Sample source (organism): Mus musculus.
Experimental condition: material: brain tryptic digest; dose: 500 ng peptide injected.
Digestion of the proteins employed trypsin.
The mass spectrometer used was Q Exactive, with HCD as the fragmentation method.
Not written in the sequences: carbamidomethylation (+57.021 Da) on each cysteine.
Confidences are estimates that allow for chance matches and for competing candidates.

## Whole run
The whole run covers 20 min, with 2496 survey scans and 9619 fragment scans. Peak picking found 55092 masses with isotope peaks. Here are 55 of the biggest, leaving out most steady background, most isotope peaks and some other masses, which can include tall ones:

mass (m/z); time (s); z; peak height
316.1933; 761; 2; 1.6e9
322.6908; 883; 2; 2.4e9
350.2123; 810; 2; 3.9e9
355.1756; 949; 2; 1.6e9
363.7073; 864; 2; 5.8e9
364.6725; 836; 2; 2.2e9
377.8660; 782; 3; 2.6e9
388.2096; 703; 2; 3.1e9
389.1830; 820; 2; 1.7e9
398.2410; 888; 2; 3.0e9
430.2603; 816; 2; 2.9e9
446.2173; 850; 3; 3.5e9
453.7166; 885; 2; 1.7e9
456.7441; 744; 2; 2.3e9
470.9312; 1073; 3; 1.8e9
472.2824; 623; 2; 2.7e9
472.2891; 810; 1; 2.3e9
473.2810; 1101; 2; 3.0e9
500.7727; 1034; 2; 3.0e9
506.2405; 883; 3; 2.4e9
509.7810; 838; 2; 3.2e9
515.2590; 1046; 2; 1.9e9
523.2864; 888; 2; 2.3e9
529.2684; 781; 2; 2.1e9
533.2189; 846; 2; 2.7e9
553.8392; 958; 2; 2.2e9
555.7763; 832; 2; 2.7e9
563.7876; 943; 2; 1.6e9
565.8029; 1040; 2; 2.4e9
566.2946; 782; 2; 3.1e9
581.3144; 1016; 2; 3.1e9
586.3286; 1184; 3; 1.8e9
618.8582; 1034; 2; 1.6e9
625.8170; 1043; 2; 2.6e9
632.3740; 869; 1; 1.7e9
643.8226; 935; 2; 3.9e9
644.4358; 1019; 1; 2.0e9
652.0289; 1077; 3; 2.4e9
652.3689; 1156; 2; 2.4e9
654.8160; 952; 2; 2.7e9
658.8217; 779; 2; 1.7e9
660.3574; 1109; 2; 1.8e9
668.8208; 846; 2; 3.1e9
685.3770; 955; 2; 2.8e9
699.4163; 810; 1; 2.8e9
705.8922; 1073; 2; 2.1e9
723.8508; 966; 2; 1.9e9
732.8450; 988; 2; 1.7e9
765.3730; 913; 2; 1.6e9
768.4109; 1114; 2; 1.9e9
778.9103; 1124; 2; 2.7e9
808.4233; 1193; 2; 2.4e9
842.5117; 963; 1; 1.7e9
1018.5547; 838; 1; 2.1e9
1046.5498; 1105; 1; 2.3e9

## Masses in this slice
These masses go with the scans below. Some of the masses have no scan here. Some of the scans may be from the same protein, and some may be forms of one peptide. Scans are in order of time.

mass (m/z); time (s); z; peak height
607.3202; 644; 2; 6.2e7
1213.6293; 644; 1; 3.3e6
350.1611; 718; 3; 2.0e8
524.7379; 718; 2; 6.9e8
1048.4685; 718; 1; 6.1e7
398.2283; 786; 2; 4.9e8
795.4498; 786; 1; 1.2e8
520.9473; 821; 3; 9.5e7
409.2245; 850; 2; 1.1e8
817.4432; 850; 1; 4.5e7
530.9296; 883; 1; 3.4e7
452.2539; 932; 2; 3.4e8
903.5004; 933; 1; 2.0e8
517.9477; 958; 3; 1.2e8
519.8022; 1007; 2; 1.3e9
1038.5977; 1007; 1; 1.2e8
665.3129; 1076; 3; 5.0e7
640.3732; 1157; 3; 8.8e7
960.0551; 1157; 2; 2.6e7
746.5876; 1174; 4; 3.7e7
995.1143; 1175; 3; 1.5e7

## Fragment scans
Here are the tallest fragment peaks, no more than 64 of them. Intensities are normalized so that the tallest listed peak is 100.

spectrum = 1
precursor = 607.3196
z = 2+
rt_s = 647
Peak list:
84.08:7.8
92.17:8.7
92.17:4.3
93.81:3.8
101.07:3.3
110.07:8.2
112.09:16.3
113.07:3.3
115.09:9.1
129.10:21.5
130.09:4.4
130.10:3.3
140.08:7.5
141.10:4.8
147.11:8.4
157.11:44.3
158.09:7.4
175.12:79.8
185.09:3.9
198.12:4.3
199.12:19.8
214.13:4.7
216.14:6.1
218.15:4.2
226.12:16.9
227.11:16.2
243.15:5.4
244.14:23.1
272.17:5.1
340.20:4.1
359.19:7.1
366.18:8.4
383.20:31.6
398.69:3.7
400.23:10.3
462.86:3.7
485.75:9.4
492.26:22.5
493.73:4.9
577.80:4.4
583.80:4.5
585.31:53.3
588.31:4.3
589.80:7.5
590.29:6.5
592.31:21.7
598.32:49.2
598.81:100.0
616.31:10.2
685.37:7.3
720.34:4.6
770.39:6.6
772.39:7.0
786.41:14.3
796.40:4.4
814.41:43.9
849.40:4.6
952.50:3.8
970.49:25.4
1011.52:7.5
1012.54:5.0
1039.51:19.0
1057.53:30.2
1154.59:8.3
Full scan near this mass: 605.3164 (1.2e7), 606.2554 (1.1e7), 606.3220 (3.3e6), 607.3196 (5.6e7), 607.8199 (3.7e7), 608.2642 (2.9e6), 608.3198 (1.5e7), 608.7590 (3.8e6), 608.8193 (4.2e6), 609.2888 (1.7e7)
ID: RSPTSSPTPQR, probability 99%
Source protein: Dynamin-1 (Dnm1, P39053)
Matched peaks: 101.07 = immonium Q | 112.09 = immonium R-17 | 157.11 = y1-18 | 158.09 = y1-17 | 175.12 = y1 | 185.09 = int(SP) | 198.12 = int(PQ-28) | 216.14 = a2 | 226.12 = int(PQ) | 227.11 = b2-17 | 244.14 = b2 | 383.20 = y3-17 | 400.23 = y3 | 485.75 = y9^2 | 588.31 = a6 | 598.32 = prec-18^2 | 598.81 = prec-17^2 | 616.31 = b6 | 685.37 = y6 | 772.39 = y7 | 786.41 = a8 | 796.40 = b8-18 | 814.41 = b8 | 952.50 = y9-18 | 970.49 = y9 | 1011.52 = a10 | 1039.51 = b10 | 1057.53 = y10

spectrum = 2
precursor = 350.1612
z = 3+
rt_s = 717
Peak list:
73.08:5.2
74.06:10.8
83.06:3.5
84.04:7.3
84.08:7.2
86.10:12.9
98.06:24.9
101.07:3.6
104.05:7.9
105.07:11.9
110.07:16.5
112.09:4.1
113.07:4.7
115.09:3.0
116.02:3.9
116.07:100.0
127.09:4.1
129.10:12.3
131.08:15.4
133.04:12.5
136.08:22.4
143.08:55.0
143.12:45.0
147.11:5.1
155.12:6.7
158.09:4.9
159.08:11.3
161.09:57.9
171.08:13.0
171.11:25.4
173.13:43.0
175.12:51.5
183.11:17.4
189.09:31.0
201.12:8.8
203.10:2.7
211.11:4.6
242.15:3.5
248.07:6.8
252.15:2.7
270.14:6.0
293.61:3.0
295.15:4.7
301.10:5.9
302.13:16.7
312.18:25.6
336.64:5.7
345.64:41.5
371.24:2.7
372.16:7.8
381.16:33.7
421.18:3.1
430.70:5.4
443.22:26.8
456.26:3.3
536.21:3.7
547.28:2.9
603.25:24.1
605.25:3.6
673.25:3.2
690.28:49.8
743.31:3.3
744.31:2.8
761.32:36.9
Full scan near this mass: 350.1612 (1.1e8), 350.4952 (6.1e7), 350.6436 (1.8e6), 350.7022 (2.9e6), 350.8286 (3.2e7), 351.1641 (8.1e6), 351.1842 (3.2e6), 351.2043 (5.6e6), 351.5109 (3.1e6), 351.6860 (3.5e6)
ID: STVASCMHR, probability 99%
Source protein: Calcium/calmodulin-dependent protein kinase type II subunit alpha (Camk2a, P11798)
Matched peaks: 74.06 = immonium T | 104.05 = immonium M | 110.07 = immonium H | 112.09 = immonium R-17 | 131.08 = int(AS-28) | 133.04 = immonium C(cam) | 143.12 = int(VA-28) | 158.09 = y1-17 | 159.08 = int(AS) | 161.09 = a2 | 171.08 = b2-18 | 171.11 = int(VA) | 173.13 = int(TV-28) | 175.12 = y1 | 183.11 = int(TV-18) | 189.09 = b2 | 201.12 = int(TV) | 248.07 = int(SC) | 270.14 = b3-18 | 293.61 = y4-17^2 | 295.15 = y2-17 | 302.13 = y4^2 | 312.18 = y2 | 336.64 = y5-18^2 | 345.64 = y5^2 | 372.16 = y6-18^2 | 381.16 = y6^2 | 430.70 = y7^2 | 443.22 = y3 | 603.25 = y4 | 673.25 = y5-17 | 690.28 = y5 | 743.31 = y6-18 | 761.32 = y6

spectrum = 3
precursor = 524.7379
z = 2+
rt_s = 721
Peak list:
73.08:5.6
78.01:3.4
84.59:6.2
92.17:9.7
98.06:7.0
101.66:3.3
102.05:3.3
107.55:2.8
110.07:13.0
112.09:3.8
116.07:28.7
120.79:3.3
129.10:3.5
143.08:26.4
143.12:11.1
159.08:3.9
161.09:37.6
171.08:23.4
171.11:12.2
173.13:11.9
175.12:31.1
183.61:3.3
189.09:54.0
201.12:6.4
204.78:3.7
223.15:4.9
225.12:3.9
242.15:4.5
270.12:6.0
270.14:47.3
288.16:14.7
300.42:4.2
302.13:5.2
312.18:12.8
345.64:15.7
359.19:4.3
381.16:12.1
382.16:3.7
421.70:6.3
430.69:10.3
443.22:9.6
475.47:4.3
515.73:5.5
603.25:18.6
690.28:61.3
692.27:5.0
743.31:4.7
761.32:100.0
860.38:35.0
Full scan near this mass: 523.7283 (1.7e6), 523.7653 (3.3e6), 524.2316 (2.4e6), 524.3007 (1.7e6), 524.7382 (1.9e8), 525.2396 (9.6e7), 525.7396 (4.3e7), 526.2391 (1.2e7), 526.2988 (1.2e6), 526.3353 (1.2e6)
Same neutral mass as scan 2, in a different charge state and at about the same time. The peaks in common include that scan's y3, y4, y4^2, y5, y5^2, y6, y6^2 and y7^2.
ID: STVASCMHR, probability 99%
Source protein: Calcium/calmodulin-dependent protein kinase type II subunit alpha (Camk2a, P11798)
Matched peaks: 110.07 = immonium H | 112.09 = immonium R-17 | 143.12 = int(VA-28) | 159.08 = int(AS) | 161.09 = a2 | 171.08 = b2-18 | 171.11 = int(VA) | 173.13 = int(TV-28) | 175.12 = y1 | 189.09 = b2 | 201.12 = int(TV) | 270.14 = b3-18 | 288.16 = b3 | 302.13 = y4^2 | 312.18 = y2 | 345.64 = y5^2 | 359.19 = b4 | 381.16 = y6^2 | 421.70 = y7-18^2 | 430.69 = y7^2 | 443.22 = y3 | 515.73 = prec-18^2 | 603.25 = y4 | 690.28 = y5 | 743.31 = y6-18 | 761.32 = y6 | 860.38 = y7

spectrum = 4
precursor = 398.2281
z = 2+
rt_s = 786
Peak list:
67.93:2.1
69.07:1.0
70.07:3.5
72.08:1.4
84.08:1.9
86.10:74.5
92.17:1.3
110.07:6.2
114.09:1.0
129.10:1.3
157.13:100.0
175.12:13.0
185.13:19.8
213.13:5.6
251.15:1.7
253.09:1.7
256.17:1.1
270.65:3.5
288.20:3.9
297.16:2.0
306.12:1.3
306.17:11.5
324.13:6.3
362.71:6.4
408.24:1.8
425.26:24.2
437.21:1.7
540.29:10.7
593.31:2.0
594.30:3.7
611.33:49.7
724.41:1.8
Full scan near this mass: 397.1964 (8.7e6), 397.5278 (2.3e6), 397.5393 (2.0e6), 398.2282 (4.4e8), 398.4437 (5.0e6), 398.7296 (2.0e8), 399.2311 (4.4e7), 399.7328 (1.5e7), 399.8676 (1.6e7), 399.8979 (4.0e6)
ID: AIADHIR, probability 99%
Source protein: Malate dehydrogenase, cytoplasmic (Mdh1, P14152)
Matched peaks: 86.10 = immonium L/I | 110.07 = immonium H | 157.13 = a2 | 175.12 = y1 | 185.13 = b2 | 251.15 = int(HI) | 253.09 = int(DH) | 256.17 = b3 | 270.65 = y4^2 | 288.20 = y2 | 297.16 = y5-18^2 | 306.17 = y5^2 | 324.13 = int(ADH) | 362.71 = y6^2 | 408.24 = y3-17 | 425.26 = y3 | 437.21 = int(IADH) | 540.29 = y4 | 593.31 = y5-18 | 594.30 = y5-17 | 611.33 = y5 | 724.41 = y6

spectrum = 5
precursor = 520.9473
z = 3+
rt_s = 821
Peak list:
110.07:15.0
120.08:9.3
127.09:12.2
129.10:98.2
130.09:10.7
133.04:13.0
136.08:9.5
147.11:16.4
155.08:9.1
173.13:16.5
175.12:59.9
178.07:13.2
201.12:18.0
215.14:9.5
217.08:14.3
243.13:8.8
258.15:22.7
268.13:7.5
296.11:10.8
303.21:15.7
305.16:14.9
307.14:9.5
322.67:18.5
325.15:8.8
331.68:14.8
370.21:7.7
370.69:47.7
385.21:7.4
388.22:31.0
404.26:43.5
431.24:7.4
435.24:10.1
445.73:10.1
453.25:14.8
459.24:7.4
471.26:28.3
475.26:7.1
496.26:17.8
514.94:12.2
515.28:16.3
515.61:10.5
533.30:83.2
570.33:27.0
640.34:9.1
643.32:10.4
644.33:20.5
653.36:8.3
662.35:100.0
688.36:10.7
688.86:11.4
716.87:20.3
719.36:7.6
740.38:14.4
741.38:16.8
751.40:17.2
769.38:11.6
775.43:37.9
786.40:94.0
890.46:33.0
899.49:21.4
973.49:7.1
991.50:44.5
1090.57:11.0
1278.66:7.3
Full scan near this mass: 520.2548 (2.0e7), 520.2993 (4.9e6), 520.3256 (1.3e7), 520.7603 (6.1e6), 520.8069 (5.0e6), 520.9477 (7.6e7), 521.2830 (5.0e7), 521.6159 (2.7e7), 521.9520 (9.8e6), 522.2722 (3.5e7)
ID: KGPSTVTDLEETKR, probability 99%
Source protein: AP-2 complex subunit alpha-2 (Ap2a2, P17427)
Matched peaks: 127.09 = int(GP-28) | 155.08 = int(GP) | 173.13 = int(TV-28) | 175.12 = y1 | 201.12 = int(TV) | 215.14 = int(LE-28) | 217.08 = int(TD) | 243.13 = int(LE) | 258.15 = y4-18^2 | 303.21 = y2 | 322.67 = y5-18^2 | 331.68 = y5^2 | 370.21 = b4 | 385.21 = int(PSTV) | 388.22 = y6^2 | 404.26 = y3 | 445.73 = y7^2 | 453.25 = b5-18 | 459.24 = y12^3 | 471.26 = b5 | 496.26 = y8^2 | 514.94 = prec-18^3 | 515.28 = prec-18^3 M+1 | 533.30 = y4 | 570.33 = b6 | 653.36 = b7-18 | 662.35 = y5 | 688.36 = y12^2 | 688.86 = y12^2 M+1 | 716.87 = y13^2 | 769.38 = b8-17 | 775.43 = y6 | 786.40 = b8 | 890.46 = y7 | 899.49 = b9 | 973.49 = y8-18 | 991.50 = y8 | 1090.57 = y9 | 1278.66 = y11

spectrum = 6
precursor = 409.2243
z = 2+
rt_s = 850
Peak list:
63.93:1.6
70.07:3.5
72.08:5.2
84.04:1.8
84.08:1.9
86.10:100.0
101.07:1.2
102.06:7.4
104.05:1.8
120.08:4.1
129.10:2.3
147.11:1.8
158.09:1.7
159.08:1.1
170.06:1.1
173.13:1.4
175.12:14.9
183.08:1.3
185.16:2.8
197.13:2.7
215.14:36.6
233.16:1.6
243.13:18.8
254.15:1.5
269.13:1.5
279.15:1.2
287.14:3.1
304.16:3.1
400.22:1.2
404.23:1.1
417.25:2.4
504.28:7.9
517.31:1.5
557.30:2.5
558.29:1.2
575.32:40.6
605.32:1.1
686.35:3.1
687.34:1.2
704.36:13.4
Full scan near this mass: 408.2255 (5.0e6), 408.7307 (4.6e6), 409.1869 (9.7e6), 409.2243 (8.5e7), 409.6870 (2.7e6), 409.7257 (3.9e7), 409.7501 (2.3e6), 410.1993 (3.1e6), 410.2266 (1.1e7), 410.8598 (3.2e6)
ID: LEASIER, probability 99%
Source protein: Guanine nucleotide-binding protein G(I)/G(S)/G(O) subunit gamma-12 (Gng12, Q9DAS9)
Matched peaks: 84.04 = immonium E-18 | 86.10 = immonium L/I | 102.06 = immonium E | 158.09 = y1-17 | 159.08 = int(AS) | 175.12 = y1 | 215.14 = a2 | 243.13 = b2 | 287.14 = y2-17 | 304.16 = y2 | 400.22 = prec-18^2 | 417.25 = y3 | 504.28 = y4 | 557.30 = y5-18 | 558.29 = y5-17 | 575.32 = y5 | 686.35 = y6-18 | 704.36 = y6

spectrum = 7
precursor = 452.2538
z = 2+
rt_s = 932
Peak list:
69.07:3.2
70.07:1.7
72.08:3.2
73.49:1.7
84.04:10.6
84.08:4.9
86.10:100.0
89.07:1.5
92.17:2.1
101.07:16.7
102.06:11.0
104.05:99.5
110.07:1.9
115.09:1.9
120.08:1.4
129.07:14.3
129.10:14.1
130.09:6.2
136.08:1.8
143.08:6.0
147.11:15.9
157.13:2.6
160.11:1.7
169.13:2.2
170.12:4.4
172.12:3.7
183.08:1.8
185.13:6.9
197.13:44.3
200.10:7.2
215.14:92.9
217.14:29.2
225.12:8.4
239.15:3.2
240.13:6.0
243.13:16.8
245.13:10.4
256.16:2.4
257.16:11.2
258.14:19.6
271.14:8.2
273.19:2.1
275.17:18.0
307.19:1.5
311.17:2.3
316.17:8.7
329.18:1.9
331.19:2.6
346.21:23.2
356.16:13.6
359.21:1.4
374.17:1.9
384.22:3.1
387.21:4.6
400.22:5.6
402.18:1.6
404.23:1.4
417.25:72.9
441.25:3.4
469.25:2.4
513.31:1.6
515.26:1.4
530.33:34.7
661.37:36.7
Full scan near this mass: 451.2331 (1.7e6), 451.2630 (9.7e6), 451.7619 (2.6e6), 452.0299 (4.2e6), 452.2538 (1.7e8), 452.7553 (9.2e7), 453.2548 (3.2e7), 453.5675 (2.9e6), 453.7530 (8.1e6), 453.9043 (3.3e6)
ID: EIMIAAQK, probability 99%
Source protein: Cytochrome c oxidase subunit 5B, mitochondrial (Cox5b, P19536)
Matched peaks: 84.04 = immonium E-18 | 84.08 = immonium K-17 | 86.10 = immonium L/I | 101.07 = immonium Q | 102.06 = a1 | 104.05 = immonium M | 115.09 = int(AA-28) | 129.10 = y1-18 | 130.09 = y1-17 | 143.08 = int(AA) | 147.11 = y1 | 157.13 = int(IA-28) | 185.13 = int(IA) | 200.10 = int(AQ) | 215.14 = a2 | 217.14 = int(IM-28) | 225.12 = b2-18 | 243.13 = b2 | 245.13 = int(IM) | 256.16 = int(IAA) | 257.16 = y2-18 | 258.14 = y2-17 | 271.14 = int(AAQ) | 275.17 = y2 | 316.17 = int(MIA) | 329.18 = y3-17 | 331.19 = y6^2 | 346.21 = y3 | 356.16 = b3-18 | 374.17 = b3 | 384.22 = int(IAAQ) | 387.21 = int(MIAA) | 400.22 = y4-17 | 417.25 = y4 | 469.25 = b4-18 | 513.31 = y5-17 | 530.33 = y5 | 661.37 = y6

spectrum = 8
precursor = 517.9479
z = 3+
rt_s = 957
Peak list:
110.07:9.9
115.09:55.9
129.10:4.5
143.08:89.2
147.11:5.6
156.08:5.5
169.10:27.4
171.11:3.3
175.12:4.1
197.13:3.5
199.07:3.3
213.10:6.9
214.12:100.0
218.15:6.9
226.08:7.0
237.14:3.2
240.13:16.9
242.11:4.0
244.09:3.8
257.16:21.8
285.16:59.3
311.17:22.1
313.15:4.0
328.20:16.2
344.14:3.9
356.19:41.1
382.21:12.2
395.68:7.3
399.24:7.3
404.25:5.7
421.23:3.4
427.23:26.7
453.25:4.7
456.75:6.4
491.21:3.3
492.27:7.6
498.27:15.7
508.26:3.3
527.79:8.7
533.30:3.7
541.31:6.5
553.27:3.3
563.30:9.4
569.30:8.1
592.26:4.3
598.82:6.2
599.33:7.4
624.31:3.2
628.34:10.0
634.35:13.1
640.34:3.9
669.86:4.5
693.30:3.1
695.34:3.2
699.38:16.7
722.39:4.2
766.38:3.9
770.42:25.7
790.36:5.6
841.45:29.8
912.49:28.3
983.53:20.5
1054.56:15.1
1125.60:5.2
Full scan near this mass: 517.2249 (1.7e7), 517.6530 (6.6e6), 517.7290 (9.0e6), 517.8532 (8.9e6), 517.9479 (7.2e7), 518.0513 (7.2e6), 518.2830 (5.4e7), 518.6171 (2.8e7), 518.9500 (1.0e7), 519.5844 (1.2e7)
ID: unidentified

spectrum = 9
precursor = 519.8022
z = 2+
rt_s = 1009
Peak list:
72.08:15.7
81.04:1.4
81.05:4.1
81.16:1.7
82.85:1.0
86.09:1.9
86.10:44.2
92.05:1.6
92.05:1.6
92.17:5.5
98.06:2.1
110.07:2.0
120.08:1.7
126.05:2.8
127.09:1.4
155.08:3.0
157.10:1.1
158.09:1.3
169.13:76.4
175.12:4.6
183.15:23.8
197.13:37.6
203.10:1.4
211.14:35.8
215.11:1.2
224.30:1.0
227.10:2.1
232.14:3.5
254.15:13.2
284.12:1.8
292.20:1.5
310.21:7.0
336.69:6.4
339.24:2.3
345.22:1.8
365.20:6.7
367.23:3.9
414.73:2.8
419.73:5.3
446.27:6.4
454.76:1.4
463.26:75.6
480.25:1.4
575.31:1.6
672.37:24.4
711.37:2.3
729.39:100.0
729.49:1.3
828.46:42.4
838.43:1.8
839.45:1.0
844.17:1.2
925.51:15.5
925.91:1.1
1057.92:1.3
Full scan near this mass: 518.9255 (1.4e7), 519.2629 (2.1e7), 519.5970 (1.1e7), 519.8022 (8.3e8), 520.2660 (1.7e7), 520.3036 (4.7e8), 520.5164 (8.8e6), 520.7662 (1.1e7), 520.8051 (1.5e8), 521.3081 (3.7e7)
ID: IPVGPETLGR, probability 99%
Source protein: ATP synthase F(1) complex catalytic subunit beta, mitochondrial (Atp5f1b, P56480)
Matched peaks: 72.08 = immonium V | 86.10 = immonium L/I | 127.09 = int(GP-28) | 155.08 = int(GP) | 157.10 = int(VG) | 158.09 = y1-17 | 169.13 = int(PV-28) | 175.12 = y1 | 183.15 = a2 | 197.13 = int(PV) | 211.14 = b2 | 215.11 = y2-17 | 227.10 = int(PE) | 232.14 = y2 | 254.15 = int(PVG) | 284.12 = int(GPE) | 292.20 = b3-18 | 310.21 = b3 | 336.69 = y6^2 | 339.24 = a4 | 345.22 = y3 | 365.20 = y7^2 | 367.23 = b4 | 414.73 = y8^2 | 446.27 = y4 | 463.26 = y9^2 | 575.31 = y5 | 672.37 = y6 | 711.37 = y7-18 | 729.39 = y7 | 828.46 = y8 | 925.51 = y9

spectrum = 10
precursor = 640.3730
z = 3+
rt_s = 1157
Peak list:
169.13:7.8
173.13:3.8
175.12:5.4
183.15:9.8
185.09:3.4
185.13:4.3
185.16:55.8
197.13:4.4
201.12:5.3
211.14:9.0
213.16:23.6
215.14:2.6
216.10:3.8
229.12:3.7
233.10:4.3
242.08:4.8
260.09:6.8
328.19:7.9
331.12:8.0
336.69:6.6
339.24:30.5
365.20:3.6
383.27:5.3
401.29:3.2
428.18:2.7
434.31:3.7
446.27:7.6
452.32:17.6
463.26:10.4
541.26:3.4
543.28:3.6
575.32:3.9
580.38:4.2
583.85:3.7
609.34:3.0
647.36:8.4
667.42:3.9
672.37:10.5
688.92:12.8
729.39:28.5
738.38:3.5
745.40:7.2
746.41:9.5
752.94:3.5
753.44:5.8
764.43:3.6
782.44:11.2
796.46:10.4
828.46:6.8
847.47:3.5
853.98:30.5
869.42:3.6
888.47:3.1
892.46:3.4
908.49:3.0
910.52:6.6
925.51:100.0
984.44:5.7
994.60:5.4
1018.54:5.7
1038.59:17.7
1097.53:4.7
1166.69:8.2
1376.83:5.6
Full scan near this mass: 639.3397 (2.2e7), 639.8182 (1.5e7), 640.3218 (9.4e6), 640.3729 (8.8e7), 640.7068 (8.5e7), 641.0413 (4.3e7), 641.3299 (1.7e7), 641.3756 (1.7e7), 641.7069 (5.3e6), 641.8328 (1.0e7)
Compared with scan 9, this peptide measures about 880.51 Da heavier. The peaks in common include scan 9's y5, y6, y6^2, y7, y7^2, y8, y9 and y9^2.
ID: VLDSGAPIKIPVGPETLGR, probability 99%
Source protein: ATP synthase F(1) complex catalytic subunit beta, mitochondrial (Atp5f1b, P56480)
Matched peaks: 169.13 = int(PV-28) | 175.12 = y1 | 183.15 = int(PI-28) | 185.16 = a2 | 197.13 = int(PV) | 201.12 = int(LD-28) | 211.14 = int(PI) | 213.16 = b2 | 215.14 = int(TL) | 216.10 = int(SGA) | 229.12 = int(LD) | 242.08 = int(DSG-18) | 260.09 = int(DSG) | 328.19 = b3 | 331.12 = int(DSGA) | 336.69 = y6^2 | 339.24 = int(PIK) | 365.20 = y7^2 | 446.27 = y4 | 452.32 = int(PIKI) | 463.26 = y9^2 | 543.28 = b6 | 575.32 = y5 | 583.85 = y11^2 | 672.37 = y6 | 688.92 = y13^2 | 729.39 = y7 | 752.94 = y15^2 | 753.44 = y15^2 M+1 | 796.46 = y16^2 | 828.46 = y8 | 853.98 = y17^2 | 908.49 = y9-17 | 910.52 = y18^2 | 925.51 = y9 | 994.60 = b10 | 1038.59 = y10 | 1166.69 = y11 | 1376.83 = y13

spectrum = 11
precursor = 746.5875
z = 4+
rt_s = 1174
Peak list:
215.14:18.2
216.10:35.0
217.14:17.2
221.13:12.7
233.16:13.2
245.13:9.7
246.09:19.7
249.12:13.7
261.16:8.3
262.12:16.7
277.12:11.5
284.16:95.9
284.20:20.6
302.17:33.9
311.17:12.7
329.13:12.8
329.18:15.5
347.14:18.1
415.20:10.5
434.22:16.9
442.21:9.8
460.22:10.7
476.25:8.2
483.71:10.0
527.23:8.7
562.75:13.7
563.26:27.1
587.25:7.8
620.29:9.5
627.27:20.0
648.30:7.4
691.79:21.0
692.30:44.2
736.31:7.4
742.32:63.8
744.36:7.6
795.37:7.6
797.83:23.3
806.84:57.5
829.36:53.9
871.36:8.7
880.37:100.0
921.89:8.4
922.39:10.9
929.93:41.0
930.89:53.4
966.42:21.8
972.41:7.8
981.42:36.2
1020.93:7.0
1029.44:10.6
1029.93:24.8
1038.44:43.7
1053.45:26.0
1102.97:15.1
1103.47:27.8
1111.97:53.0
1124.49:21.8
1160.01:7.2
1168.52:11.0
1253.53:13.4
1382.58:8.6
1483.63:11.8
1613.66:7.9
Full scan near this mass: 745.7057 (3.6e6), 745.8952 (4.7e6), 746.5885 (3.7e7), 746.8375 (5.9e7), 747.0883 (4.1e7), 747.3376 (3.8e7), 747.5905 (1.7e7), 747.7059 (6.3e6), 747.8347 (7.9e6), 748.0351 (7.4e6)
ID: STLMNTLFNTTFETEEASHHEECVR, probability 99%
Source protein: Septin-8 (Septin8, Q8CHH9)
Matched peaks: 215.14 = int(TL) | 216.10 = int(NT) | 217.14 = int(LM-28) | 221.13 = int(TF-28) | 233.16 = int(LF-28) | 245.13 = int(LM) | 246.09 = int(MN) | 249.12 = int(TF) | 261.16 = int(LF) | 262.12 = int(FN) | 277.12 = int(FE) | 284.16 = b3-18 | 302.17 = b3 | 311.17 = int(NTL-18) | 329.13 = int(MNT-18) | 329.18 = int(NTL) | 347.14 = int(MNT) | 415.20 = b4-18 | 434.22 = y3 | 460.22 = int(TLMN) | 476.25 = int(NTLF) | 483.71 = y7^2 | 527.23 = y8^2 | 562.75 = y9^2 | 563.26 = y4 | 587.25 = y14^3 | 627.27 = y10^2 | 648.30 = b6 | 691.79 = y11^2 | 692.30 = y5 | 742.32 = y12^2 | 744.36 = b7-17 | 797.83 = y13-18^2 | 806.84 = y13^2 | 829.36 = y6 | 871.36 = y14-18^2 | 880.37 = y14^2 | 921.89 = y15-18^2 | 922.39 = y15-17^2 | 930.89 = y15^2 | 966.42 = y7 | 972.41 = y16-18^2 | 981.42 = y16^2 | 1029.44 = y17-18^2 | 1029.93 = y17-17^2 | 1038.44 = y17^2 | 1053.45 = y8 | 1102.97 = y18-18^2 | 1103.47 = y18-17^2 | 1111.97 = y18^2 | 1124.49 = y9 | 1160.01 = y19-17^2 | 1168.52 = y19^2 | 1253.53 = y10 | 1382.58 = y11 | 1483.63 = y12

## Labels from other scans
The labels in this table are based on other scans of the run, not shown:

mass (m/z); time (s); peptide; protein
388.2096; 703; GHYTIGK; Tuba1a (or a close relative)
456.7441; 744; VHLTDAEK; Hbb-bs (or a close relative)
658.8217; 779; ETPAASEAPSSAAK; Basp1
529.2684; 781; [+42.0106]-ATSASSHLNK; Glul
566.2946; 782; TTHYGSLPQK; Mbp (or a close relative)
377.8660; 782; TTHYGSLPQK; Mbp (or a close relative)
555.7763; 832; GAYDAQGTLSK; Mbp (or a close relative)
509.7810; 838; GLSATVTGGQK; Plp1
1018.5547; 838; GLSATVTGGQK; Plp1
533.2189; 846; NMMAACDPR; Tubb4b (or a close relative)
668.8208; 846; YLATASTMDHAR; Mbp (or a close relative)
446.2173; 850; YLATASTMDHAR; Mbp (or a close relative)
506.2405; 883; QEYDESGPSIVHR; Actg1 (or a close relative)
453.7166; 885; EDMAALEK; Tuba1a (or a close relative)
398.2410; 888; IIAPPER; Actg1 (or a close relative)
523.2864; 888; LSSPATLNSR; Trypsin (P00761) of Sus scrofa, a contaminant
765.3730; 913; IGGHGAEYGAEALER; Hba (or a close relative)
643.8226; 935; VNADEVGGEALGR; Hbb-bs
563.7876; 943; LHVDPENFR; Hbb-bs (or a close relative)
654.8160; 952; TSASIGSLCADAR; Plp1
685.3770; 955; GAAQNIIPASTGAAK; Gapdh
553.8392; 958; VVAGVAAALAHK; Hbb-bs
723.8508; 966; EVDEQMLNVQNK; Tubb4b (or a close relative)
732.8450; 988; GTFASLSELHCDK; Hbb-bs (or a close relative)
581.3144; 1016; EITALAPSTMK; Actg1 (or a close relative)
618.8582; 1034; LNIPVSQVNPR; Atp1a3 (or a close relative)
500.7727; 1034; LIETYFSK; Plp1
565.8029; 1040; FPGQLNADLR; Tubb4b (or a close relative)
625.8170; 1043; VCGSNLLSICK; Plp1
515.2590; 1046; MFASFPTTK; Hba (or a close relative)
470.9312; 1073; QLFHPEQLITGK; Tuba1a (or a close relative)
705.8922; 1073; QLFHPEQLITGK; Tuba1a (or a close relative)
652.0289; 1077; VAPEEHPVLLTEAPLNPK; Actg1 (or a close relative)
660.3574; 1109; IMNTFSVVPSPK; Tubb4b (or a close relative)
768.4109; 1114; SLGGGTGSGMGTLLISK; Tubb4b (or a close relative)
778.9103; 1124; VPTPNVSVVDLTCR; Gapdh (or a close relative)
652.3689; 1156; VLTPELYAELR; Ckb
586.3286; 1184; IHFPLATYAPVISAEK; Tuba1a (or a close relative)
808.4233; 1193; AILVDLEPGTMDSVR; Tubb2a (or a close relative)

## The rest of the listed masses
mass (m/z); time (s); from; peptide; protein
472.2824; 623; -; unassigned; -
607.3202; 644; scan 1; RSPTSSPTPQR; Dnm1
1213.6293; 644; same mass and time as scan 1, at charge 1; RSPTSSPTPQR; Dnm1
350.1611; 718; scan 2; STVASCMHR; Camk2a
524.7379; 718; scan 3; STVASCMHR; Camk2a
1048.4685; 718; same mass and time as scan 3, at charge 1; STVASCMHR; Camk2a
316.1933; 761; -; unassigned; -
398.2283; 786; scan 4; AIADHIR; Mdh1
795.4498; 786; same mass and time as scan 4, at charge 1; AIADHIR; Mdh1
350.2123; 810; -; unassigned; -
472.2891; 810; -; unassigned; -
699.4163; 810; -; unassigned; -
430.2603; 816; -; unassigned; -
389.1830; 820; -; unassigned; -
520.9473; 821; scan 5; KGPSTVTDLEETKR; Ap2a2
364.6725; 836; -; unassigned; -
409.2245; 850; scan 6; LEASIER; Gng12
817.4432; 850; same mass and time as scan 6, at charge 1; LEASIER; Gng12
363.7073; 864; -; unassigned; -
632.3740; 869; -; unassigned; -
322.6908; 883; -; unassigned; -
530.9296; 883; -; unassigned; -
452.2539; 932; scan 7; EIMIAAQK; Cox5b
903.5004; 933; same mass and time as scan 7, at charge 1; EIMIAAQK; Cox5b
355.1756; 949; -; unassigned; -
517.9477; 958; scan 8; unassigned; -
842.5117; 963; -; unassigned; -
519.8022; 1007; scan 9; IPVGPETLGR; Atp5f1b
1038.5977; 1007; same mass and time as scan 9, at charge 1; IPVGPETLGR; Atp5f1b
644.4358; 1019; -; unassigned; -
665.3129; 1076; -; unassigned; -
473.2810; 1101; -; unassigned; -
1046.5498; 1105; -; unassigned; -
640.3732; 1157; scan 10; VLDSGAPIKIPVGPETLGR; Atp5f1b
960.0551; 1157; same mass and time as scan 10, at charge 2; VLDSGAPIKIPVGPETLGR; Atp5f1b
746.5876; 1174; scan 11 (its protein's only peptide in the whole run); STLMNTLFNTTFETEEASHHEECVR; Septin8 (rests on one peptide)
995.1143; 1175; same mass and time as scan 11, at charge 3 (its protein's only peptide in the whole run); STLMNTLFNTTFETEEASHHEECVR; Septin8 (rests on one peptide)

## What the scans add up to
- Scans 9 and 10: 2 peptides of ATP synthase F(1) complex catalytic subunit beta, mitochondrial (Atp5f1b, P56480). These scans cover residues 125-143 of its 529 residues.